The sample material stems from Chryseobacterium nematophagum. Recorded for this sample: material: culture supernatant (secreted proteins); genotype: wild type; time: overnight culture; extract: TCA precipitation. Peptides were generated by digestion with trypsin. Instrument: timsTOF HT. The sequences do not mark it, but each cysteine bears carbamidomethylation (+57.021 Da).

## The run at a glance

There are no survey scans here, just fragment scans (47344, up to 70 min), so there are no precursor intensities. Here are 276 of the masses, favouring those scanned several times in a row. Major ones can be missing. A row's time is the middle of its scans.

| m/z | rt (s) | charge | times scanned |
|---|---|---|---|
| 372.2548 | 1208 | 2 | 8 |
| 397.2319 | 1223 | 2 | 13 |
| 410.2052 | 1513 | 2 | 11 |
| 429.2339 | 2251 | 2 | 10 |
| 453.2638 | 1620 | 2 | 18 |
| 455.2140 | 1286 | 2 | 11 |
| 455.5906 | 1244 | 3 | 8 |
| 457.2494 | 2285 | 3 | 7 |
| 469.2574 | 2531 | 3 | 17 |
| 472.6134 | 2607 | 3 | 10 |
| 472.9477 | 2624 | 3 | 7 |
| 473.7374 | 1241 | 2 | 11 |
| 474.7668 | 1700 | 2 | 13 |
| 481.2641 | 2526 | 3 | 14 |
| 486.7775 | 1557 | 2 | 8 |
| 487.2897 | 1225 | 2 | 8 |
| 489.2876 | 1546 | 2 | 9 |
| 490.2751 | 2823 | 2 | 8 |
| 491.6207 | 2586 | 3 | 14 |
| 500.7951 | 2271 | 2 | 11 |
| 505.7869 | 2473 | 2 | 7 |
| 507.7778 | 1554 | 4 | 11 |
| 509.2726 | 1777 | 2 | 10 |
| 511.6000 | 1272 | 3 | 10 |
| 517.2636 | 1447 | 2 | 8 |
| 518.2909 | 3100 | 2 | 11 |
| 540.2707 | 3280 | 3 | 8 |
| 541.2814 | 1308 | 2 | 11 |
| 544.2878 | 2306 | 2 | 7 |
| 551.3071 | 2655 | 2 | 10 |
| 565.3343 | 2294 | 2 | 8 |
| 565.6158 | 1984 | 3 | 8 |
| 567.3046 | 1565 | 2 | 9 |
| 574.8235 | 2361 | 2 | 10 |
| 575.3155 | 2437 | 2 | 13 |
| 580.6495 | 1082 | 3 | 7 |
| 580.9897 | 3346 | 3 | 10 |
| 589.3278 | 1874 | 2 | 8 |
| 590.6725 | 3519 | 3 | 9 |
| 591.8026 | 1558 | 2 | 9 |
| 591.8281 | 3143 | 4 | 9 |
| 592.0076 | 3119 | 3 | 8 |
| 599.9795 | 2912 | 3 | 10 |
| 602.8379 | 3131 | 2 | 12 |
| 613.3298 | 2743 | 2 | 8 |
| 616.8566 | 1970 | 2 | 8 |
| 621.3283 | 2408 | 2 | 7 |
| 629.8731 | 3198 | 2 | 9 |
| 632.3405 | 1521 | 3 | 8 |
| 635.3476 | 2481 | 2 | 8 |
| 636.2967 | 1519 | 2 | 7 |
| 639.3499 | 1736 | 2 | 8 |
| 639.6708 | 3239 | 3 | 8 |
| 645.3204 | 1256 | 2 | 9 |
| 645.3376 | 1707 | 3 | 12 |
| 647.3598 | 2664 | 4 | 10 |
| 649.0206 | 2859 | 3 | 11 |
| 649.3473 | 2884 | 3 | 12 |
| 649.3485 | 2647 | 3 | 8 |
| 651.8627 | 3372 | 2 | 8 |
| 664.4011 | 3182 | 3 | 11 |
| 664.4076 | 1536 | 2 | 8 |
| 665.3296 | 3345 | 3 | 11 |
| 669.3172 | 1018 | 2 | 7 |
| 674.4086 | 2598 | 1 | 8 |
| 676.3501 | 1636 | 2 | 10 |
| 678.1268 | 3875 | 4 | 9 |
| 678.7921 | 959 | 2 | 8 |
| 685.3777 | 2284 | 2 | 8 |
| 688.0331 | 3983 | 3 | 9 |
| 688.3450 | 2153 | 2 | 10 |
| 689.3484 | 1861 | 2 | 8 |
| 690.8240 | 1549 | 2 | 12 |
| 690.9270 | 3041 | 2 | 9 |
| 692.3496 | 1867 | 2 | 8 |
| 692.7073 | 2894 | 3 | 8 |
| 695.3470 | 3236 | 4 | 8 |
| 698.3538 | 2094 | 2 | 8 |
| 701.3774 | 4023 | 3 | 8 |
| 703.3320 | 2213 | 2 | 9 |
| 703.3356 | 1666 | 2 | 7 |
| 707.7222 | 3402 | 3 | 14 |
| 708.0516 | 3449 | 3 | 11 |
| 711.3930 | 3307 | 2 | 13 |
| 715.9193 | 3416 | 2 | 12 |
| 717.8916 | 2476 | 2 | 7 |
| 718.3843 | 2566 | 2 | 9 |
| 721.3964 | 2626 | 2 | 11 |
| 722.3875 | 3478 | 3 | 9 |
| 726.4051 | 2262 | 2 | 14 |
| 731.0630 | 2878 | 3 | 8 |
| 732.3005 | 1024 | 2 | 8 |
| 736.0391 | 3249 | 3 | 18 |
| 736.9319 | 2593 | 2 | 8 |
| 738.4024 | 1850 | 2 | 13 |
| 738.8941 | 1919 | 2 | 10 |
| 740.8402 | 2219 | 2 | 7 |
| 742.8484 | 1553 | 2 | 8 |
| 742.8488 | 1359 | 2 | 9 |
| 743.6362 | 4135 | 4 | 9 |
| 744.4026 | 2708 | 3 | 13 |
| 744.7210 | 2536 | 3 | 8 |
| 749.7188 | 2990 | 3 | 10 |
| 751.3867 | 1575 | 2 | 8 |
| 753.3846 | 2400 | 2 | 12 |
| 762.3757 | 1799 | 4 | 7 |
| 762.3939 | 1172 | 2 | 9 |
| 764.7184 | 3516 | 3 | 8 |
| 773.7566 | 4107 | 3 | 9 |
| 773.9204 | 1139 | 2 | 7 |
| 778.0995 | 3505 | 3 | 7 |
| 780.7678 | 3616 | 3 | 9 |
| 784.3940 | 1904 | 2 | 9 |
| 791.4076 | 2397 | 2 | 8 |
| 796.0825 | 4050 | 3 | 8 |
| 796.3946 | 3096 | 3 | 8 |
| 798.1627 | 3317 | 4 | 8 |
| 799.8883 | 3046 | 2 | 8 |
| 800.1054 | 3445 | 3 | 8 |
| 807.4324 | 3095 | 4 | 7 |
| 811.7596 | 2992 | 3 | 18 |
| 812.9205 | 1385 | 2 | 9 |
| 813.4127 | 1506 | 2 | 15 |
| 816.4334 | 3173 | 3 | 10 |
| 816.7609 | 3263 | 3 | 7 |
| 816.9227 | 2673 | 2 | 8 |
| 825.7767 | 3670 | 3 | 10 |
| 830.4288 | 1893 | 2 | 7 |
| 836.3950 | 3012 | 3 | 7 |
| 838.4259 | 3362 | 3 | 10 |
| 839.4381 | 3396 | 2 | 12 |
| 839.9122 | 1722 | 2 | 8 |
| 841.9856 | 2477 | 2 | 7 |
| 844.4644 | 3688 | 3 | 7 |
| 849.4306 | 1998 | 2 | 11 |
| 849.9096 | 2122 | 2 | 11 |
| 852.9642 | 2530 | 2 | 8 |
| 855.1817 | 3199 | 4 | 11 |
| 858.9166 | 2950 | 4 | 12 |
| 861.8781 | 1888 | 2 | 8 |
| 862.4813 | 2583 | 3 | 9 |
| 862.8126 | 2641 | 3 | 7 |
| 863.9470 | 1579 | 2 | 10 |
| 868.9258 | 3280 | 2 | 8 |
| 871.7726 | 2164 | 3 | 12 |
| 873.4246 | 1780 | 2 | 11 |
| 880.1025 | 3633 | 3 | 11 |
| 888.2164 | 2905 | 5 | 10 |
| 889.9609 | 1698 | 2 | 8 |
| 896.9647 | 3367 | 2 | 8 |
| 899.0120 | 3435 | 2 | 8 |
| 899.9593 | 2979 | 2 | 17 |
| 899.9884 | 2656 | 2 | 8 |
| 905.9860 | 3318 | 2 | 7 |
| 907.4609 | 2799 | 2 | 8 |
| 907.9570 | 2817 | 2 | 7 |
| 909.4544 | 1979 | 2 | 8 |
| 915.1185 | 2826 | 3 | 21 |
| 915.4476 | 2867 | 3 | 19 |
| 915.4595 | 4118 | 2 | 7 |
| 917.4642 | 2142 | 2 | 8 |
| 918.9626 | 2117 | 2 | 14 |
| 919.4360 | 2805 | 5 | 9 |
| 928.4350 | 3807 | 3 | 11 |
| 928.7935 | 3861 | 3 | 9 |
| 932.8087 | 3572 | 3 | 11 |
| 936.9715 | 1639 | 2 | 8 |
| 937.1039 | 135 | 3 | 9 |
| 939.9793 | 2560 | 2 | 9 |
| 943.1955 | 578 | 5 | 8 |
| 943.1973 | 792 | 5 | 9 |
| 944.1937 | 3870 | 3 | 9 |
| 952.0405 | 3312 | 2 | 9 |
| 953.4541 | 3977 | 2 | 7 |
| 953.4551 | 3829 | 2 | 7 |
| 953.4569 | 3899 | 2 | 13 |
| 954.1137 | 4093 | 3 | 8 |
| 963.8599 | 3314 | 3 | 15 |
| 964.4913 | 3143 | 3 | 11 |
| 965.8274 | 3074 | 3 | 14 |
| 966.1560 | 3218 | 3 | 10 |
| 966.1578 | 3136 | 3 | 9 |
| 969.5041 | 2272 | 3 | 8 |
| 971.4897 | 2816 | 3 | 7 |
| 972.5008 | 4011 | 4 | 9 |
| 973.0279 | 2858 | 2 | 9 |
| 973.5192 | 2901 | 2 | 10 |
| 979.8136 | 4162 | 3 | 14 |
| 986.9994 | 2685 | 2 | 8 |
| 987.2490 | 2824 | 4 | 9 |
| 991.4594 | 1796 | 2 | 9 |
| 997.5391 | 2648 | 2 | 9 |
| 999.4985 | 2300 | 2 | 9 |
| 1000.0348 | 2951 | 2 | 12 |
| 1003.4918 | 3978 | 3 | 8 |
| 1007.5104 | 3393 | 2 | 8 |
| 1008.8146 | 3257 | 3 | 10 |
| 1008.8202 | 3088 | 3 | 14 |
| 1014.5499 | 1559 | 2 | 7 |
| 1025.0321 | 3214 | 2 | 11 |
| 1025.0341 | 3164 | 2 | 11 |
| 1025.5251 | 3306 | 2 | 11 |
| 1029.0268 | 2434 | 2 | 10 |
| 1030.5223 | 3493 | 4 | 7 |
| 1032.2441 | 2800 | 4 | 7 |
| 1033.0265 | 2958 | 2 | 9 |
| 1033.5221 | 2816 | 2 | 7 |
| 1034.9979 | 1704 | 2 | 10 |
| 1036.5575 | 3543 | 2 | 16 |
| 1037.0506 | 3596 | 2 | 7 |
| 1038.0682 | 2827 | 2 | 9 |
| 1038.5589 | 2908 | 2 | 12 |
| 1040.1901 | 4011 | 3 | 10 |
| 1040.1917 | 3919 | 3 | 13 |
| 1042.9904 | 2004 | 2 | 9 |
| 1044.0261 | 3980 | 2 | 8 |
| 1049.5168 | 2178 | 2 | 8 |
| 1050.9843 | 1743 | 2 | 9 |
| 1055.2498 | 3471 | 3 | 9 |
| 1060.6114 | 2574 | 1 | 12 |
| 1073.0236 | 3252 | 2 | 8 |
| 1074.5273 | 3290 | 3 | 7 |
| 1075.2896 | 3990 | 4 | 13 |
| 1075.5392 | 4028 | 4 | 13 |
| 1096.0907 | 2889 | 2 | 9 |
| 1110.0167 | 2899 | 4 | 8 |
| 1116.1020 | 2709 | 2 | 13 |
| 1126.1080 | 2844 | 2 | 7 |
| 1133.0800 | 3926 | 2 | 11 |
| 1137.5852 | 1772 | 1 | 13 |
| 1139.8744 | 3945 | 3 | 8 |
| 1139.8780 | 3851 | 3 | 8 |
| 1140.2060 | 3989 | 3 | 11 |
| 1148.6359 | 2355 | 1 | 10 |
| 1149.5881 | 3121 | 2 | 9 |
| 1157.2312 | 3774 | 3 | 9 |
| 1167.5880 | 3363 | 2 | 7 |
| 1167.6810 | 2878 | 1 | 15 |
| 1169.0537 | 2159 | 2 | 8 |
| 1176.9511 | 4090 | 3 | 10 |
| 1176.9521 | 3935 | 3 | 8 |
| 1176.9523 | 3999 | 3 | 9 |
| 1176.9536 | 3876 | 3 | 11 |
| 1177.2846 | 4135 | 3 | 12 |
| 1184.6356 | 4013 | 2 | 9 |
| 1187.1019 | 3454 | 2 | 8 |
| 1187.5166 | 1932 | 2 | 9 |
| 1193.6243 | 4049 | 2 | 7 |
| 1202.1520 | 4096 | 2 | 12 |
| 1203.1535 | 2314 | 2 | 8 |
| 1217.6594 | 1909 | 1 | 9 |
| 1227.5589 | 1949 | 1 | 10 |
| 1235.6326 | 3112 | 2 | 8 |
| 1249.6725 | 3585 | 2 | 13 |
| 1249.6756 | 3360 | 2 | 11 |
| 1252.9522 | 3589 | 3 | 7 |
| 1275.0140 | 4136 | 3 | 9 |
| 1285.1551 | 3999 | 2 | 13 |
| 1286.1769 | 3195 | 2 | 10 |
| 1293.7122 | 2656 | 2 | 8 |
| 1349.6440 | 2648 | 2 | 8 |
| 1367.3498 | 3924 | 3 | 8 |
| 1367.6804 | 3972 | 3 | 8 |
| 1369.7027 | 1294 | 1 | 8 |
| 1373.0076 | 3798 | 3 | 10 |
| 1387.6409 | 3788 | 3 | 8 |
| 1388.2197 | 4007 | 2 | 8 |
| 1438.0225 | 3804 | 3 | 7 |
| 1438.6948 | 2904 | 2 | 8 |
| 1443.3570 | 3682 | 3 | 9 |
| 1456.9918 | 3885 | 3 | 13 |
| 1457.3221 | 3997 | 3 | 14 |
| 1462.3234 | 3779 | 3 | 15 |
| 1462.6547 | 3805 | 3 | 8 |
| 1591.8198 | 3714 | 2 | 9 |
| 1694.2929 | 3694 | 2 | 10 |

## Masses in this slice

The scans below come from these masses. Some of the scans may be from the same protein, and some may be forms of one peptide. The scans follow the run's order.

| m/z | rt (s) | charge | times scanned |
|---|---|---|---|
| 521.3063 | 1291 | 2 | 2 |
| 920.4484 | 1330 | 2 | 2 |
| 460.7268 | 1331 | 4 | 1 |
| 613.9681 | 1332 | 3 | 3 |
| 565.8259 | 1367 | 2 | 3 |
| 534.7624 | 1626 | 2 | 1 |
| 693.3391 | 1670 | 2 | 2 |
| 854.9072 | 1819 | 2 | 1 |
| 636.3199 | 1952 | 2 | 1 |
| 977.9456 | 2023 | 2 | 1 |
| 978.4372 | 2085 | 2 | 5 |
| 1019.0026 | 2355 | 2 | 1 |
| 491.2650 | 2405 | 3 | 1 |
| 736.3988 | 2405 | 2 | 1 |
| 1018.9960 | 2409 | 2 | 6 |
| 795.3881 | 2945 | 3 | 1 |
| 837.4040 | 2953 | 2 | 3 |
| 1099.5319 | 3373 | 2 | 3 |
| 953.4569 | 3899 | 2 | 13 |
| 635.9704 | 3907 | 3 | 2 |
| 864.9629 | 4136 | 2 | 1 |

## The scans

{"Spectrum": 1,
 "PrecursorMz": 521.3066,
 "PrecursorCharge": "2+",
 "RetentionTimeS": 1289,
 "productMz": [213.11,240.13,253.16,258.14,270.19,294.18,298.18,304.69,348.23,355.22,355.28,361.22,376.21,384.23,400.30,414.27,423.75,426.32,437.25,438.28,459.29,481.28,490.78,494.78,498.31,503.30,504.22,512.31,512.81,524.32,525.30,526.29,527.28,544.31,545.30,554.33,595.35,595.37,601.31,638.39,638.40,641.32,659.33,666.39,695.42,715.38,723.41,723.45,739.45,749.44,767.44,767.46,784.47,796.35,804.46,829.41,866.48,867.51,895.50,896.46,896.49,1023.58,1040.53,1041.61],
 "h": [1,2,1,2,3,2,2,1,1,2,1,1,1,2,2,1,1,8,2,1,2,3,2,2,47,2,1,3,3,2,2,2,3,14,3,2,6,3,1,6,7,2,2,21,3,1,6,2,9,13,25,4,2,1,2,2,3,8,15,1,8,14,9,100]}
Assignment: LRIDPATQK
Match probability: 99%
From: Uncharacterized protein (D1632_10705, A0A3M7LBD7)
Assigned peaks: y2-NH3 = 258.14, b2 = 270.19, b5 2+ = 298.18, a3 = 355.28, b7 2+ = 384.23, b4-NH3 = 481.28, b4 = 498.31, y5-H2O = 526.29, y5-NH3 = 527.28, y5 = 544.31, b5 = 595.35, y6-H2O = 641.32, y6 = 659.33, b6 = 666.39, a7 = 739.45, b7-H2O = 749.44, b7 = 767.44, a8 = 867.51, b8 = 895.50, p = 1041.61

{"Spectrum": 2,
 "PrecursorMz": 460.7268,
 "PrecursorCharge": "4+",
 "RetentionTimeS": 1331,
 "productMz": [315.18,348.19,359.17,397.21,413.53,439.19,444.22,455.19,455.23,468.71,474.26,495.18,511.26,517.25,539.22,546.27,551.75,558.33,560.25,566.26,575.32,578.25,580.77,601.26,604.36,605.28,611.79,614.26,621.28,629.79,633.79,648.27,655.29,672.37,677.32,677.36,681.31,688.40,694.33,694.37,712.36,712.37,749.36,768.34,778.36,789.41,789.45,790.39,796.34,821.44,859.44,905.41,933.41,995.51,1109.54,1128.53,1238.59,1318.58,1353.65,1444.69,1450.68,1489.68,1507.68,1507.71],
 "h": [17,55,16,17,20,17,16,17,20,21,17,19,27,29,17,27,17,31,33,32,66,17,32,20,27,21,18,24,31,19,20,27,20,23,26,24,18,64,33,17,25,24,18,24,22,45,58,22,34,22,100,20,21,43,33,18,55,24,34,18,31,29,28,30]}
Assignment: GFKGPNENHFHINGGSK
Match probability: 99%
From: Uncharacterized protein (D1632_10705, A0A3M7LBD7)
Assigned peaks: b3-H2O = 315.18, y4 = 348.19, y5-H2O = 444.22, b14 3+ = 517.25, y6 = 575.32, y11-NH3 2+ = 611.79, y12 2+ = 677.32, y7-H2O = 694.37, b7-H2O = 712.36, y7 = 712.37, y8 = 859.44, b10 = 1128.53, y12 = 1353.65, y13 = 1450.68, y14-H2O = 1489.68, y14 = 1507.71

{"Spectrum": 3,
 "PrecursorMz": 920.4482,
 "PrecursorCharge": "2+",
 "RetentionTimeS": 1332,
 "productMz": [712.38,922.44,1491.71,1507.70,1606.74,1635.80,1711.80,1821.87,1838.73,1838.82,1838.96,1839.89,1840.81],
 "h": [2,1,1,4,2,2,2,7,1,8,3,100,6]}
Assignment: GFKGPNENHFHINGGSK
Match probability: 90%
From: Uncharacterized protein (D1632_10705, A0A3M7LBD7)
Assigned peaks: y7 = 712.38, y14 = 1507.70, b15 = 1606.74, y15 = 1635.80, p = 1839.89

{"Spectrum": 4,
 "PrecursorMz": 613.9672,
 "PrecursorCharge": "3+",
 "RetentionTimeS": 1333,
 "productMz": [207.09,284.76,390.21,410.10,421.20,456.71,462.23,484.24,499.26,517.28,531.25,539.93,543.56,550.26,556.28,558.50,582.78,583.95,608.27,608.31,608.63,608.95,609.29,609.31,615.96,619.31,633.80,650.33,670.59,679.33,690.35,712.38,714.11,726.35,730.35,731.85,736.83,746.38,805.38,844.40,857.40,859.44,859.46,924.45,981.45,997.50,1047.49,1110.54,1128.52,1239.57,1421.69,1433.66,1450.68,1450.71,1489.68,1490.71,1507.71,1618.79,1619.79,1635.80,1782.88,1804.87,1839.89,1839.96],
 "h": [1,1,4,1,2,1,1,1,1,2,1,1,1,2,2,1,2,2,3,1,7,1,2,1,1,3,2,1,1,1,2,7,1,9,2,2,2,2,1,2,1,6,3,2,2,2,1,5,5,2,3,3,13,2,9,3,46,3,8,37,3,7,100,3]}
Same neutral mass as scan 2, in a different charge state and at about the same time. The peaks in common include that scan's b10, y7, y8, y13 and y14.
Assignment: GFKGPNENHFHINGGSK
Match probability: 99%
From: Uncharacterized protein (D1632_10705, A0A3M7LBD7)
Assigned peaks: b4 = 390.21, y5 = 462.23, y7 = 712.38, b7 = 730.35, b8 = 844.40, y8 = 859.44, b9 = 981.45, y10 = 1110.54, b10 = 1128.52, y11 = 1239.57, y13-NH3 = 1433.66, y13 = 1450.68, y14-H2O = 1489.68, y14 = 1507.71, y15-NH3 = 1618.79, y15 = 1635.80, y16 = 1782.88, p = 1839.89

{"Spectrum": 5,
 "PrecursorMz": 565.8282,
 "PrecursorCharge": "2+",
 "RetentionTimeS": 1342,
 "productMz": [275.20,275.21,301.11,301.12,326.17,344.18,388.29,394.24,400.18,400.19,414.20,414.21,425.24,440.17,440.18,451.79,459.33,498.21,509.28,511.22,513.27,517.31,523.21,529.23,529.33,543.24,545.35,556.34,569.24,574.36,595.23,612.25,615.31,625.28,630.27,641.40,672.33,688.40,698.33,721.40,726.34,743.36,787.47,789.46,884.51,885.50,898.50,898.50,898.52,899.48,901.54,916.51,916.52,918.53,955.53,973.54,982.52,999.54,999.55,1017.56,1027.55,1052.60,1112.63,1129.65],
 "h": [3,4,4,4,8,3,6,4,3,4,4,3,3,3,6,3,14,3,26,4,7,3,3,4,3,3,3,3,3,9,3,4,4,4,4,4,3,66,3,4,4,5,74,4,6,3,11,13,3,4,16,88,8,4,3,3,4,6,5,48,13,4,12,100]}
Assignment: LTEVNDALKK
Match probability: 99%
From: Insulinase family protein (D1632_17965, A0A3M7L9G8)
Assigned peaks: y2 = 275.20, b3-H2O = 326.17, b3 = 344.18, y3 = 388.29, y7 2+ = 394.24, int. NDAL = 414.20, b4-H2O = 425.24, y4 = 459.33, y9 2+ = 509.28, y5-H2O = 556.34, y5 = 574.36, b6 = 672.33, y6 = 688.40, b7-NH3 = 726.34, b7 = 743.36, y7 = 787.47, y8-H2O = 898.50, y8-NH3 = 899.48, y8 = 916.51, y9-H2O = 999.54, y9 = 1017.56

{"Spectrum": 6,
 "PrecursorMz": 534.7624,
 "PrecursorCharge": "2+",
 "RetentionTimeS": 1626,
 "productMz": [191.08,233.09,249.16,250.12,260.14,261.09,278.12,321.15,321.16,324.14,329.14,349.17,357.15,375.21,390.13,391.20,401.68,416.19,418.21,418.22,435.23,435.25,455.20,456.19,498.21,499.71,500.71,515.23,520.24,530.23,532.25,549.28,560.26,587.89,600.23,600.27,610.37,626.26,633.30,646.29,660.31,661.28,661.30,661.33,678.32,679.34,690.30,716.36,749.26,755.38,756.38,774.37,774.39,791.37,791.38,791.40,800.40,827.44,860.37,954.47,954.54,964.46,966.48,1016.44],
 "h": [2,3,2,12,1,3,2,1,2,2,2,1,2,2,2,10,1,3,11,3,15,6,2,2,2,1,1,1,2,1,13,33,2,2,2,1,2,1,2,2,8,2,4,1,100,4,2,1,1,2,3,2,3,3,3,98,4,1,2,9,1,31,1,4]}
Assignment: NYIENPYR
Match probability: 99%
From: Uncharacterized protein (D1632_10705, A0A3M7LBD7)
Assigned peaks: a2 = 250.12, b2-NH3 = 261.09, b2 = 278.12, y2-NH3 = 321.16, b3 = 391.20, y3-NH3 = 418.21, b4 = 520.24, y4-NH3 = 532.25, y4 = 549.28, y5-H2O = 660.31, y5-NH3 = 661.30, y5 = 678.32, y6-NH3 = 774.37, y6 = 791.40, y7 = 954.47

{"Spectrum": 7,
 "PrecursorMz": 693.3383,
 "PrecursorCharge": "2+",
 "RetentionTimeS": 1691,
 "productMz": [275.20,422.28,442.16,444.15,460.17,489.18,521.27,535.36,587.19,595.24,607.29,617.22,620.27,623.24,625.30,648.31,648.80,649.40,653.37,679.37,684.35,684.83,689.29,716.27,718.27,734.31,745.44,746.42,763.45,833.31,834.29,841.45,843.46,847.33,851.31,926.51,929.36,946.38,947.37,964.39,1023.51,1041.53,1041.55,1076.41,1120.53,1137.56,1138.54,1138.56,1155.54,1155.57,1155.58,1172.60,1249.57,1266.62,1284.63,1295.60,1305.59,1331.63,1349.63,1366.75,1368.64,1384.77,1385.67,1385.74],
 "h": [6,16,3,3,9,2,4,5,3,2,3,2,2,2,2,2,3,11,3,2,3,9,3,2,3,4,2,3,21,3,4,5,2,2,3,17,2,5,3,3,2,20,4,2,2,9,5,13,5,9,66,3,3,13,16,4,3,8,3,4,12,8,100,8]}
Assignment: TENDYNNLFKK
Match probability: 99%
From: Tetratricopeptide repeat protein (D1632_03325, A0A3M7LE56)
Assigned peaks: y2 = 275.20, y3 = 422.28, b4-H2O = 442.16, b4 = 460.17, y8 2+ = 521.27, y4 = 535.36, a5 = 595.24, b5 = 623.24, y5 = 649.40, p-NH3 2+ = 684.83, y6-NH3 = 746.42, y6 = 763.45, b7-H2O = 833.31, b7-NH3 = 834.29, b7 = 851.31, y7 = 926.51, b8-H2O = 946.38, b8-NH3 = 947.37, b8 = 964.39, y8-H2O = 1023.51, y8 = 1041.53, y9-H2O = 1137.56, y9-NH3 = 1138.56, y9 = 1155.58, y10-H2O = 1266.62, y10 = 1284.63, p = 1385.67

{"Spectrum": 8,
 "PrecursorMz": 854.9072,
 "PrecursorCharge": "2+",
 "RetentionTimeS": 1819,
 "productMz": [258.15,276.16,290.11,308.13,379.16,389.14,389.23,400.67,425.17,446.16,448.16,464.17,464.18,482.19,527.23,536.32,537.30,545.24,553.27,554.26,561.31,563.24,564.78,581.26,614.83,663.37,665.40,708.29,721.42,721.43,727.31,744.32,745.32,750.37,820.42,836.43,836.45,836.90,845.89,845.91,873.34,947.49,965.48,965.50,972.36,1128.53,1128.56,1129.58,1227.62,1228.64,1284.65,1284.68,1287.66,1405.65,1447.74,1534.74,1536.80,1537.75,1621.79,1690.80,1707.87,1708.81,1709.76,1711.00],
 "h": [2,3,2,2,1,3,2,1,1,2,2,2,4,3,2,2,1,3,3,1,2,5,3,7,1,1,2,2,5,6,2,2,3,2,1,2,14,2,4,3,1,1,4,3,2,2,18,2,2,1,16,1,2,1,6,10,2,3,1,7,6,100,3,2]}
Assignment: SSSYGVYEN(+0.98)GKFIEK
Match probability: 98%
From: Uncharacterized protein (D1632_10705, A0A3M7LBD7)
Assigned peaks: y2-H2O = 258.15, y2 = 276.16, int. SYG-H2O = 290.11, int. SYG = 308.13, y3 = 389.23, b4 = 425.17, b5-H2O = 464.18, b5 = 482.19, b6-H2O = 563.24, y9 2+ = 564.78, b6 = 581.26, y6 = 721.43, b7 = 744.32, y7 = 836.45, p-H2O 2+ = 845.89, y8-H2O = 947.49, y8 = 965.48, y9 = 1128.56, y10 = 1227.62, y11 = 1284.65, y13 = 1534.74, y14 = 1621.79, p = 1708.81

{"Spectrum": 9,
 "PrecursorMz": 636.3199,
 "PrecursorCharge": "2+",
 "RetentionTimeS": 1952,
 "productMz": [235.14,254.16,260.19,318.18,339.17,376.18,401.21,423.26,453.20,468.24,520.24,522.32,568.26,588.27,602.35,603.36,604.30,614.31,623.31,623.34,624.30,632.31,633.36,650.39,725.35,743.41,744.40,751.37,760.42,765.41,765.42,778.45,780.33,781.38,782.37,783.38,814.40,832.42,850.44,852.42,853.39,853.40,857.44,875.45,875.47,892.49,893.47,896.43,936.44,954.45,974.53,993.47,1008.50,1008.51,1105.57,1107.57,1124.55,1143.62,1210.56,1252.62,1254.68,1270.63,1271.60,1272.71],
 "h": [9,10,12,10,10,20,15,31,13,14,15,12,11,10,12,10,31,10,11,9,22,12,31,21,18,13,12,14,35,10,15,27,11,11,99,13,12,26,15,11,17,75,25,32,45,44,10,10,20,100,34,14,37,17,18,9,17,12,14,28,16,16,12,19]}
Assignment: FGITAGGN(+0.98)YSGVK
Match probability: 90%
From: PorT family protein (D1632_06770, A0A3M7L980)
Assigned peaks: b3 = 318.18, b7 = 604.30, y7 = 725.35, y8 = 782.37, y9 = 853.40, y10-H2O = 936.44, y10 = 954.45, y12 = 1124.55

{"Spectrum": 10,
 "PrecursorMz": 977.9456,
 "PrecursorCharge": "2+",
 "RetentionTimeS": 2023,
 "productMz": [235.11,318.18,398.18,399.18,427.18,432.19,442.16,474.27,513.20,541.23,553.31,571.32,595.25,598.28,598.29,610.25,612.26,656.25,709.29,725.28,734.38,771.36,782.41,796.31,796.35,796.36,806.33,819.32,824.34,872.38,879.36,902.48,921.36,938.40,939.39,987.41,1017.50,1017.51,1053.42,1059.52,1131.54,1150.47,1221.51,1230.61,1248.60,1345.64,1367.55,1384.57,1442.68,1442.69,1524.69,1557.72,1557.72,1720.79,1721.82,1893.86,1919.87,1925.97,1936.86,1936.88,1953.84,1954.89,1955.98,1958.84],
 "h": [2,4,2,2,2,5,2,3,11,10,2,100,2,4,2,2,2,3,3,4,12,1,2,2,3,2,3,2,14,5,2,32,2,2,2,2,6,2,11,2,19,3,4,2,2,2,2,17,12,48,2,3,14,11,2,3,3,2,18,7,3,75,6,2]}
Assignment: AYYDPDVNDPAYPGVNGK
Match probability: 99%
From: PorT family protein (D1632_06770, A0A3M7L980)
Assigned peaks: b2 = 235.11, y3 = 318.18, b3 = 398.18, int. YYD = 442.16, y5 = 474.27, b4 = 513.20, int. PDVND = 541.23, y6 = 571.32, b5 = 610.25, b6 = 725.28, y7 = 734.38, a7 = 796.35, b7-H2O = 806.33, b7 = 824.34, y9 = 902.48, b8-NH3 = 921.36, b8 = 938.40, y10 = 1017.50, b9 = 1053.42, y11 = 1131.54, b10 = 1150.47, b11 = 1221.51, y12 = 1230.61, y13 = 1345.64, b12-NH3 = 1367.55, b12 = 1384.57, y14 = 1442.69, y15 = 1557.72, y16 = 1720.79, p = 1954.89

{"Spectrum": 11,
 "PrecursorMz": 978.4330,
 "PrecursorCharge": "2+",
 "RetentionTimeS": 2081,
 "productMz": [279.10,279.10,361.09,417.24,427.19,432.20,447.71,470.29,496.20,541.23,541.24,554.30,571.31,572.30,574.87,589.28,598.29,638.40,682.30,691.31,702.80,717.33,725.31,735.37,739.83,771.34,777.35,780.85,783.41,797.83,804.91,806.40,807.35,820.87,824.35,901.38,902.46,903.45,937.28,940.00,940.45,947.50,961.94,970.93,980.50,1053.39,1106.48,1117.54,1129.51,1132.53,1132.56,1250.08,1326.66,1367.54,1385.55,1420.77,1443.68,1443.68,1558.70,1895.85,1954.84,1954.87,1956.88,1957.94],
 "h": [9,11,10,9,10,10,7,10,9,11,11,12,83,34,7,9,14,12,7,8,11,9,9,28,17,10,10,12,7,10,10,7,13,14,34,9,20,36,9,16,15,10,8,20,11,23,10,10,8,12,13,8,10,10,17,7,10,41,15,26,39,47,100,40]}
Assignment: AYYDPDVNDPAYPGVN(+0.98)GK
Match probability: 40%
From: PorT family protein (D1632_06770, A0A3M7L980), if the peptide is right
Assigned peaks: y6 = 572.30, y7 = 735.37, y15-NH3 2+ = 771.34, y8 = 806.40, b7 = 824.35, y9 = 903.45, y11 = 1132.53, b12-NH3 = 1367.54, y14 = 1443.68, y15 = 1558.70

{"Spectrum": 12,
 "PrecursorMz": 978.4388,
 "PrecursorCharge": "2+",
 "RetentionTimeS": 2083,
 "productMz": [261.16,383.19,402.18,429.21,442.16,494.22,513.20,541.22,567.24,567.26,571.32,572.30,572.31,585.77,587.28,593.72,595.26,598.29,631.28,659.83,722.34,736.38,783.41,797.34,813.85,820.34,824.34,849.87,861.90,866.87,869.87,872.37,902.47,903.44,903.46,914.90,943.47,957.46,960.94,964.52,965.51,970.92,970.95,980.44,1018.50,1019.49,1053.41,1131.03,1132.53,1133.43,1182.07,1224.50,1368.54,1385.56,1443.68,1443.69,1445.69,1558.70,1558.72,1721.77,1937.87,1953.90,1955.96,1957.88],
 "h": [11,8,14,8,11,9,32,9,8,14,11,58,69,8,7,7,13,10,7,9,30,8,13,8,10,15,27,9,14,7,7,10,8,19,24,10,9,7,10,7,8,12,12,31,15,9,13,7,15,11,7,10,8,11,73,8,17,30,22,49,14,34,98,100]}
Compared with scan 10, this peptide measures about 0.99 Da heavier. Shared peaks include that scan's b4, b7 and b9. Shifted by that mass: scan 10's y6 to 572.31, y9 to 903.46, y10 to 1018.50, y11 to 1132.53, y14 to 1443.68.
Assignment: AYYDPDVNDPAYPGVN(+0.98)GK
Match probability: 75%
From: PorT family protein (D1632_06770, A0A3M7L980), if the peptide is right
Assigned peaks: int. PAYP = 429.21, int. YYD = 442.16, b4 = 513.20, y6 = 572.31, y14 2+ = 722.34, b7 = 824.34, y9 = 903.46, y10 = 1018.50, b9 = 1053.41, y11 = 1132.53, b10-NH3 = 1133.43, y14 = 1443.68, y15 = 1558.70, y16 = 1721.77

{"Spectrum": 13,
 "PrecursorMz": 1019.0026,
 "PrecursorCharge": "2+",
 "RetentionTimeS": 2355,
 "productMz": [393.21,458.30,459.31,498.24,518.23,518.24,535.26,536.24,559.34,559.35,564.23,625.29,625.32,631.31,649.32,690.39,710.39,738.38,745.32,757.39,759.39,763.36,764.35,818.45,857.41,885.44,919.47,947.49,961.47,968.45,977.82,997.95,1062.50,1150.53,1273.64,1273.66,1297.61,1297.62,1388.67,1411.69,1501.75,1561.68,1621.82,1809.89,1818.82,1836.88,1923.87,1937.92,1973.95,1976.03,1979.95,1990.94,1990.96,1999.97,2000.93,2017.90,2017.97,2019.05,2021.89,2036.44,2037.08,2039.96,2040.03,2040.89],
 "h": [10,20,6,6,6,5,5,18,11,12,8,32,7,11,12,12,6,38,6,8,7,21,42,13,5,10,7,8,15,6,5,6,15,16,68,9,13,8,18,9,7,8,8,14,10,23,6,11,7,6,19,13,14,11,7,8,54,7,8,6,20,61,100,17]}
Assignment: TVGYN(+0.98)IDPQTEQMTPITK
Match probability: 95%
From: Uncharacterized protein (D1632_10705, A0A3M7LBD7)
Assigned peaks: y4 = 458.30, b5-H2O = 518.23, b5 = 536.24, y5 = 559.35, b6-H2O = 631.31, b6 = 649.32, y6 = 690.39, b7 = 764.35, y7 = 818.45, y8 = 947.49, y11 = 1273.64, y12 = 1388.67, y13 = 1501.75, b14-H2O = 1561.68, y16-H2O = 1818.82, y16 = 1836.88

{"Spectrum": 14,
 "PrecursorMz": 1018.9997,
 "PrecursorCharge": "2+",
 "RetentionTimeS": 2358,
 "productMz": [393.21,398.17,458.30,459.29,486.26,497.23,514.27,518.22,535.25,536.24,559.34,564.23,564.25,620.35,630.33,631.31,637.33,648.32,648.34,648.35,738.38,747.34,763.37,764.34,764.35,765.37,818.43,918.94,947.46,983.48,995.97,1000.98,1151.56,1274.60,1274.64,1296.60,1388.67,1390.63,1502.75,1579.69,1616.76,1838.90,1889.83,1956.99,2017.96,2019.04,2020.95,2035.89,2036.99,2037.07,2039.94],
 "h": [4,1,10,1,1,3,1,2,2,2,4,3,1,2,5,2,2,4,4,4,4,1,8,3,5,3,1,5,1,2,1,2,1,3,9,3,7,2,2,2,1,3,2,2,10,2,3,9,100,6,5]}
Same precursor as scan 13 and at about the same time. A modification may sit on another residue here, which would move the fragments between the two sites. Recurring here: scan 13's y4, y5 and y7.
Assignment: TVGYNIDPQ(+0.98)TEQMTPITK
Match probability: 65%
Runners-up: TVGYNIDPQTEQ(+0.98)MTPITK (20%)
The doubt is over which residue is modified.
From: Uncharacterized protein (D1632_10705, A0A3M7LBD7)
Assigned peaks, taking the likeliest candidate: y4 = 458.30, b5-NH3 = 518.22, b5 = 535.25, y5 = 559.34, b6-H2O = 630.33, b6-NH3 = 631.31, b6 = 648.34, b7 = 763.37, y7 = 818.43, y16 2+ = 918.94, y11 = 1274.64, y13 = 1502.75, b14 = 1579.69, y14 = 1616.76, p = 2036.99

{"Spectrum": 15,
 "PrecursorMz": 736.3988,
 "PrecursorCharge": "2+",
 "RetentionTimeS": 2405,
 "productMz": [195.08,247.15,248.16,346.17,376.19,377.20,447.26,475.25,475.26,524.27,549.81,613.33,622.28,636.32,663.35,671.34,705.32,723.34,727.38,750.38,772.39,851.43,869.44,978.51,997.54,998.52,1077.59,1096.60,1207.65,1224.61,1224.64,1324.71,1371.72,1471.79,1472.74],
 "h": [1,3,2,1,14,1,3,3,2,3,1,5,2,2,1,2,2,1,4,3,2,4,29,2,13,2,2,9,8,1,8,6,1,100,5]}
Assignment: FVEVKPTFFETK
Match probability: 99%
From: Insulinase family protein (D1632_17965, A0A3M7L9G8)
Assigned peaks: b2 = 247.15, y2 = 248.16, b3 = 376.19, y3 = 377.20, a4 = 447.26, b4 = 475.26, y4 = 524.27, y10 2+ = 613.33, b11 2+ = 663.35, y5 = 671.34, int. PTFFET = 723.34, p-H2O 2+ = 727.38, y6 = 772.39, y7-H2O = 851.43, y7 = 869.44, y8 = 997.54, b9-H2O = 1077.59, y9 = 1096.60, y10-H2O = 1207.65, b10 = 1224.64, y11 = 1324.71, p = 1471.79

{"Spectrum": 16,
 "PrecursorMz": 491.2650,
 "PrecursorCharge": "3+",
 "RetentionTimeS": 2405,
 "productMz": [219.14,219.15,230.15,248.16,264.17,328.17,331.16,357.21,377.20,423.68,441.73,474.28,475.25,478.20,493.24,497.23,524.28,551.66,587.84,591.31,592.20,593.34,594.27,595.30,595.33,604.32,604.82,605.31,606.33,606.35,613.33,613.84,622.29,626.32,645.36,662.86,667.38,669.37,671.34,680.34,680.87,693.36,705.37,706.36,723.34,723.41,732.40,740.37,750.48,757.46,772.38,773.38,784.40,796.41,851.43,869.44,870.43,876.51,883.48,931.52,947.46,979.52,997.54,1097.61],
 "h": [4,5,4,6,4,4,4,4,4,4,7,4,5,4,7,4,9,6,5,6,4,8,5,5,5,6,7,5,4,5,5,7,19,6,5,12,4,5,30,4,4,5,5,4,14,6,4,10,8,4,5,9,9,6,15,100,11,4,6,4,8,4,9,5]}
Same neutral mass as scan 15, in a different charge state and at about the same time. The peaks in common include scan 15's b4, y2, y3, y4, y5, y7, y8 and y10 2+.
Assignment: FVEVKPTFFETK
Match probability: 99%
From: Insulinase family protein (D1632_17965, A0A3M7L9G8)
Assigned peaks: y2-H2O = 230.15, y2 = 248.16, int. EVK = 357.21, y3 = 377.20, b4 = 475.25, int. PTFF = 493.24, y4 = 524.28, y10-H2O 2+ = 604.32, y10-NH3 2+ = 604.82, y10 2+ = 613.33, int. PTFFE = 622.29, y11 2+ = 662.86, y5 = 671.34, y7-H2O = 851.43, y7 = 869.44, y8-H2O = 979.52, y8 = 997.54

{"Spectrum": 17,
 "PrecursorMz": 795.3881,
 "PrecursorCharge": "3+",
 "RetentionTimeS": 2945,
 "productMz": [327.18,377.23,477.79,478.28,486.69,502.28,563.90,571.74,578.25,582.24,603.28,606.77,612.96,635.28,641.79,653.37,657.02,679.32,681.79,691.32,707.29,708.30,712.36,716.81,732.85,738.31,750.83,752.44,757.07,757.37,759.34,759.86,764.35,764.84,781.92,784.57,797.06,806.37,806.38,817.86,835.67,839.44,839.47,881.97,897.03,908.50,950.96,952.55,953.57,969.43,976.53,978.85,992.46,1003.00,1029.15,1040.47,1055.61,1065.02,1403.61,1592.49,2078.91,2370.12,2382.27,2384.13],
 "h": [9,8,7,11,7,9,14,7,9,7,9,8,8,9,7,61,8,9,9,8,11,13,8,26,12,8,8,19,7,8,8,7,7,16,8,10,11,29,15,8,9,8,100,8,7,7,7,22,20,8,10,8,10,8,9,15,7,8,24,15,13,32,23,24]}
Assignment: GKDGYDAVYAN(+0.98)NYLSVPVYFK
Match probability: 85%
Runners-up: GKDGYDAVYANN(+0.98)YLSVPVYFK (15%)
The doubt is over which residue is modified.
From: PorT family protein (D1632_06770, A0A3M7L980)
Assigned peaks, taking the likeliest candidate: b11 2+ = 578.25, b12 2+ = 635.28, y5 = 653.37, b7 = 707.29, b13-NH3 2+ = 708.30, b13 2+ = 716.81, y6 = 752.44, b14-H2O 2+ = 764.35, b14-NH3 2+ = 764.84, b8 = 806.37, y14 2+ = 839.44, y7 = 839.47, y8 = 952.55, b9 = 969.43, b10 = 1040.47

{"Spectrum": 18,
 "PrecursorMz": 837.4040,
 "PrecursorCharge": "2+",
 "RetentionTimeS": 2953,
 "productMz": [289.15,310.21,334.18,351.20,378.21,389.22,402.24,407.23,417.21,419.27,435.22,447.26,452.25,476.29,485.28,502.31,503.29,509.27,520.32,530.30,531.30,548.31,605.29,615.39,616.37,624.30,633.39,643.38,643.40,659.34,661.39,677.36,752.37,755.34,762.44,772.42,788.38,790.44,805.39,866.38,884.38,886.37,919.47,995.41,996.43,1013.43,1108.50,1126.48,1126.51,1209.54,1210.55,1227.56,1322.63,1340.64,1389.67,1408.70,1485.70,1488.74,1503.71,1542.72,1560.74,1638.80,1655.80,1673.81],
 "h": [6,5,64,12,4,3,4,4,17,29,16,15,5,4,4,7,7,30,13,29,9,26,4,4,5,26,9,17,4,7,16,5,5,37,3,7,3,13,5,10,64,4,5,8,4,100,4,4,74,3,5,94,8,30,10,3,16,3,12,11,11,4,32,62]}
Assignment: IGYLTLEEMDGTFGK
Match probability: 99%
From: Uncharacterized protein (D1632_10705, A0A3M7LBD7)
Assigned peaks: b3 = 334.18, y3 = 351.20, int. YLT = 378.21, a4 = 419.27, y4-NH3 = 435.22, b4 = 447.26, y4 = 452.25, y5 = 509.27, a5 = 520.32, b5-H2O = 530.30, b5 = 548.31, y6 = 624.30, a6 = 633.39, b6-H2O = 643.38, b6 = 661.39, y7 = 755.34, a7 = 762.44, b7-H2O = 772.42, b7 = 790.44, y8-H2O = 866.38, y8 = 884.38, b8 = 919.47, y9-H2O = 995.41, y9 = 1013.43, y10-H2O = 1108.50, y10 = 1126.51, y11-H2O = 1209.54, y11 = 1227.56, y12-H2O = 1322.63, y12 = 1340.64, y13-H2O = 1485.70, y13 = 1503.71, y14-H2O = 1542.72, y14 = 1560.74, p = 1673.81

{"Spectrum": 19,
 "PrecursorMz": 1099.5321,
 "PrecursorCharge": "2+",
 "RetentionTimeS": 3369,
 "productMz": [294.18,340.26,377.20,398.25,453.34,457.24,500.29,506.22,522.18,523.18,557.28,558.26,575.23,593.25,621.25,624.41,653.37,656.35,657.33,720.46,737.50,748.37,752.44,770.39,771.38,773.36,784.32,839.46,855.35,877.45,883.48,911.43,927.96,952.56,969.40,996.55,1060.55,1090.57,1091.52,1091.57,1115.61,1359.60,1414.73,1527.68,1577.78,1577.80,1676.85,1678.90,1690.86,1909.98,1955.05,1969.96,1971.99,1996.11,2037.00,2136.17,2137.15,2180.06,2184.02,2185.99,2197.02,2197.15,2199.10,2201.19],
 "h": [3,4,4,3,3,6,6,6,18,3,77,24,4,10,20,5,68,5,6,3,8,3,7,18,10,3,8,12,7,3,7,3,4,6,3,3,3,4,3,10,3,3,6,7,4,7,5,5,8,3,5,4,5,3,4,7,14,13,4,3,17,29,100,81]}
Against scan 17, the neutral mass is about 186.09 Da lighter. Recurring here: that scan's y5, y6, y7 and y8.
Assignment: DGYDAVYANNYLSVPVYFK
Match probability: 99%
From: PorT family protein (D1632_06770, A0A3M7L980)
Assigned peaks: y2 = 294.18, y3 = 457.24, b5 = 522.18, a6 = 593.25, b6 = 621.25, y5 = 653.37, y6 = 752.44, b7 = 784.32, y7 = 839.46, b8 = 855.35, y8 = 952.56, b9 = 969.40, y9 = 1115.61, b12 = 1359.60, y12 = 1414.73, b14-H2O = 1527.68, y13 = 1577.80, y14 = 1676.85

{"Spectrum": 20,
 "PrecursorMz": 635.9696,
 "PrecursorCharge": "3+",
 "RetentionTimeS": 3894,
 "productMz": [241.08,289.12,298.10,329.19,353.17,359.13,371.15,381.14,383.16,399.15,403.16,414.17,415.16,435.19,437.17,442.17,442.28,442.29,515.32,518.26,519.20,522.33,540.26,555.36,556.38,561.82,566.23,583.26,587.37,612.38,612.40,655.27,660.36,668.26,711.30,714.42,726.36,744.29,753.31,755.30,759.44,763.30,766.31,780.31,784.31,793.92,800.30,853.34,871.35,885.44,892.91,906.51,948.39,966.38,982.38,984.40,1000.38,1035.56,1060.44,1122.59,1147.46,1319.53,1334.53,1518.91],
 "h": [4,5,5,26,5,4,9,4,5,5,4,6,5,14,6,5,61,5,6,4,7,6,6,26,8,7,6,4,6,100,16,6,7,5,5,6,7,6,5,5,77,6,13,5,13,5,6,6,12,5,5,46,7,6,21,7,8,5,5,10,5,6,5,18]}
Assignment: GYFSEAESEFFGLIGPR
Match probability: 99%
From: PorT family protein (D1632_06770, A0A3M7L980)
Assigned peaks: y3 = 329.19, int. FSEA = 435.19, y4 = 442.28, y5 = 555.36, y6 = 612.38, b6 = 655.27, y13 2+ = 726.36, y7 = 759.44, b7-H2O = 766.31, b7 = 784.31, b8-H2O = 853.34, b8 = 871.35, y8 = 906.51, b9-H2O = 982.38, b9 = 1000.38, y9 = 1035.56, y10 = 1122.59, b10 = 1147.46

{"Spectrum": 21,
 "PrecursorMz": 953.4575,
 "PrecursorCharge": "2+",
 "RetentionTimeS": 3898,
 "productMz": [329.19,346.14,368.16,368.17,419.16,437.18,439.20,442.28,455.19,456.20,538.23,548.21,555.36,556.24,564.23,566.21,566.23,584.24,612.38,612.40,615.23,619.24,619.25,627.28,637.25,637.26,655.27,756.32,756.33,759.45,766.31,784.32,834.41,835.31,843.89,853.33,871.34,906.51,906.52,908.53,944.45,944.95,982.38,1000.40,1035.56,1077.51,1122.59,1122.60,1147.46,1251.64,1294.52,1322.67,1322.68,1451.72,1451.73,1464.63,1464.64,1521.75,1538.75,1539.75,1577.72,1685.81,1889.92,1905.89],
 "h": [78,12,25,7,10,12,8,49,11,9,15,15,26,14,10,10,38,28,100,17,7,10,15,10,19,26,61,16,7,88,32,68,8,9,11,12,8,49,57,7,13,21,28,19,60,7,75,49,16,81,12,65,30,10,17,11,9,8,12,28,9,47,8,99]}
Same neutral mass as scan 20, at another charge and at about the same time. Shared peaks include scan 20's y3, y4, y5, y6, y7, y8, y9 and y10.
Assignment: GYFSEAESEFFGLIGPR
Match probability: 99%
From: PorT family protein (D1632_06770, A0A3M7L980)
Assigned peaks: y3 = 329.19, b3 = 368.16, b4-H2O = 437.18, y4 = 442.28, b4 = 455.19, y5 = 555.36, a5 = 556.24, b5-H2O = 566.23, b5 = 584.24, y6 = 612.38, a6 = 627.28, b6-H2O = 637.26, b6 = 655.27, a7 = 756.32, y7 = 759.45, b7-H2O = 766.31, b7 = 784.32, y15-H2O 2+ = 834.41, b8-H2O = 853.33, b8 = 871.34, y8 = 906.52, p-H2O 2+ = 944.45, p-NH3 2+ = 944.95, b9-H2O = 982.38, b9 = 1000.40, y9 = 1035.56, y10 = 1122.59, b10 = 1147.46, y11 = 1251.64, b11 = 1294.52, y12 = 1322.68, y13 = 1451.72, b13 = 1464.63, y14 = 1538.75, b14 = 1577.72, y15 = 1685.81, p = 1905.89

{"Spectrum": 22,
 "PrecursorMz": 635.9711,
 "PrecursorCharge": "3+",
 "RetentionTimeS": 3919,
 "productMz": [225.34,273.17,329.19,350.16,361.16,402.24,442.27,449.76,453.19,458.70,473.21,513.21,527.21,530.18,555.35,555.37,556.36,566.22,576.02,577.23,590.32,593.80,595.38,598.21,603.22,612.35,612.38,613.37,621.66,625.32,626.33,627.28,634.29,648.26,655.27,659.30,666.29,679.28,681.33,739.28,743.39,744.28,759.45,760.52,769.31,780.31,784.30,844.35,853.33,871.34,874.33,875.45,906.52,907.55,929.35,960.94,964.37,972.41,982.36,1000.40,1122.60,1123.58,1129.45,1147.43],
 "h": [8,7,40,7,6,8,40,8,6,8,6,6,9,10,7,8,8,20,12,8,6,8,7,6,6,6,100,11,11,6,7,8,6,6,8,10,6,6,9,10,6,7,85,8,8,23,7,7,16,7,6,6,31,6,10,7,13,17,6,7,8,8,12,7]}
The same precursor as scan 20 and at about the same time. Shared peaks include scan 20's b9, y3, y4, y5, y6, y7, y8 and y10.
Assignment: GYFSEAESEFFGLIGPR
Match probability: 99%
From: PorT family protein (D1632_06770, A0A3M7L980)
Assigned peaks: y3 = 329.19, b3-H2O = 350.16, y4 = 442.27, y5 = 555.35, b5-H2O = 566.22, y6 = 612.38, y11 2+ = 626.33, a6 = 627.28, b6 = 655.27, y7 = 759.45, b7 = 784.30, b8-H2O = 853.33, b8 = 871.34, y8 = 906.52, b9-H2O = 982.36, b9 = 1000.40, y10 = 1122.60, b10-H2O = 1129.45

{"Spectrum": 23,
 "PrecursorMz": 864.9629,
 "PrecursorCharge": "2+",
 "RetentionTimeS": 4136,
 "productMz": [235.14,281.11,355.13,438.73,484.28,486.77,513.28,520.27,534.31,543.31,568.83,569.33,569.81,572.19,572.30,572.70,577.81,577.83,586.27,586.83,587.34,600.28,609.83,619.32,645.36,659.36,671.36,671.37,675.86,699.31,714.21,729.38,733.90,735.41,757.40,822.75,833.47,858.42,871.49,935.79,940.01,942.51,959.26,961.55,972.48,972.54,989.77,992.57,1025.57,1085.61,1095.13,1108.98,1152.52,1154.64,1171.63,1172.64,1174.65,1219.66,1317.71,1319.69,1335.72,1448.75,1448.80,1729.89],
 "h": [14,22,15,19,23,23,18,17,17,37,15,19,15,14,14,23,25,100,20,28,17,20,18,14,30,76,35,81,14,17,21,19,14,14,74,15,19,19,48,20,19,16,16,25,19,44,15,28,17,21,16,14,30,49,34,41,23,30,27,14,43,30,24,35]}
Assignment: KSEQVVSLTLSYIFN(+0.98)
Match probability: 85%
Runners-up: KSEQVVSLTLSYIFN at M+1 (5%)
A deamidated peptide is hard to tell from a heavier isotope of the unmodified one.
From: PorT family protein (D1632_06770, A0A3M7L980)
Assigned peaks, taking the likeliest candidate: b9 2+ = 486.77, b10-H2O 2+ = 534.31, b10 2+ = 543.31, b5 = 572.30, b11-H2O 2+ = 577.83, b11 2+ = 586.83, b12-H2O 2+ = 659.36, b6 = 671.37, y7 = 858.42, b8 = 871.49, b9 = 972.54, b10 = 1085.61, b11-H2O = 1154.64, b11 = 1172.64, b12-H2O = 1317.71, b12 = 1335.72, b13 = 1448.80

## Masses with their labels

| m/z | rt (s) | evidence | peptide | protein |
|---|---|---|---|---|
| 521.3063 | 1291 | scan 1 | LRIDPATQK | Uncharacterized protein (A0A3M7LBD7) |
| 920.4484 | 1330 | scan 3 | GFKGPNENHFHINGGSK | Uncharacterized protein (A0A3M7LBD7) |
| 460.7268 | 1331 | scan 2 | GFKGPNENHFHINGGSK | Uncharacterized protein (A0A3M7LBD7) |
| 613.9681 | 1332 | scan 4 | GFKGPNENHFHINGGSK | Uncharacterized protein (A0A3M7LBD7) |
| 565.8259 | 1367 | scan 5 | LTEVNDALKK | Insulinase family protein (A0A3M7L9G8) |
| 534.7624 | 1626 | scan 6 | NYIENPYR | Uncharacterized protein (A0A3M7LBD7) |
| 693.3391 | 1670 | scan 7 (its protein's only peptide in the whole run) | TENDYNNLFKK | Tetratricopeptide repeat protein (A0A3M7LE56) (rests on one peptide) |
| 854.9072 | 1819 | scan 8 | SSSYGVYEN(+0.98)GKFIEK | Uncharacterized protein (A0A3M7LBD7) |
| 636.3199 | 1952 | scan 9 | FGITAGGN(+0.98)YSGVK | PorT family protein (A0A3M7L980) |
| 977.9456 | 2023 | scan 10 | AYYDPDVNDPAYPGVNGK | PorT family protein (A0A3M7L980) |
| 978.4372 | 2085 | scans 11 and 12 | AYYDPDVNDPAYPGVN(+0.98)GK (uncertain) | PorT family protein (A0A3M7L980), if the peptide is right |
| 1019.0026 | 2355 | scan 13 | TVGYN(+0.98)IDPQTEQMTPITK | Uncharacterized protein (A0A3M7LBD7) |
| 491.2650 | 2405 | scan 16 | FVEVKPTFFETK | Insulinase family protein (A0A3M7L9G8) |
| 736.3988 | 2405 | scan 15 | FVEVKPTFFETK | Insulinase family protein (A0A3M7L9G8) |
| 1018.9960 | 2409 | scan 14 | TVGYNIDPQ(+0.98)TEQMTPITK (site uncertain) | Uncharacterized protein (A0A3M7LBD7) |
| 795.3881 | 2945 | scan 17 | GKDGYDAVYAN(+0.98)NYLSVPVYFK (site uncertain) | PorT family protein (A0A3M7L980) |
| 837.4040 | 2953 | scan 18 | IGYLTLEEMDGTFGK | Uncharacterized protein (A0A3M7LBD7) |
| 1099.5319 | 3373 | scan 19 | DGYDAVYANNYLSVPVYFK | PorT family protein (A0A3M7L980) |
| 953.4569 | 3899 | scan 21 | GYFSEAESEFFGLIGPR | PorT family protein (A0A3M7L980) |
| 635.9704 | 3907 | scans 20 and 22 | GYFSEAESEFFGLIGPR | PorT family protein (A0A3M7L980) |
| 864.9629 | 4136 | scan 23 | KSEQVVSLTLSYIFN(+0.98) | PorT family protein (A0A3M7L980) |

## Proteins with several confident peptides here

- Scans 1, 2, 3, 4, 6, 8, 13, 14 and 18: 6 peptides of Uncharacterized protein (D1632_10705, A0A3M7LBD7). These scans cover residues 18-50 and 83-131 of its 144 residues.
- Scans 5, 15 and 16: 2 peptides of Insulinase family protein (D1632_17965, A0A3M7L9G8). These scans cover residues 707-718 and 883-892 of its 910 residues.
- Scans 9, 10, 17, 19, 20, 21, 22 and 23: 6 peptides of PorT family protein (D1632_06770, A0A3M7L980). These scans cover residues 27-39, 89-126, 143-160 and 208-222 of its 222 residues. Scans 11 and 12 may belong here too.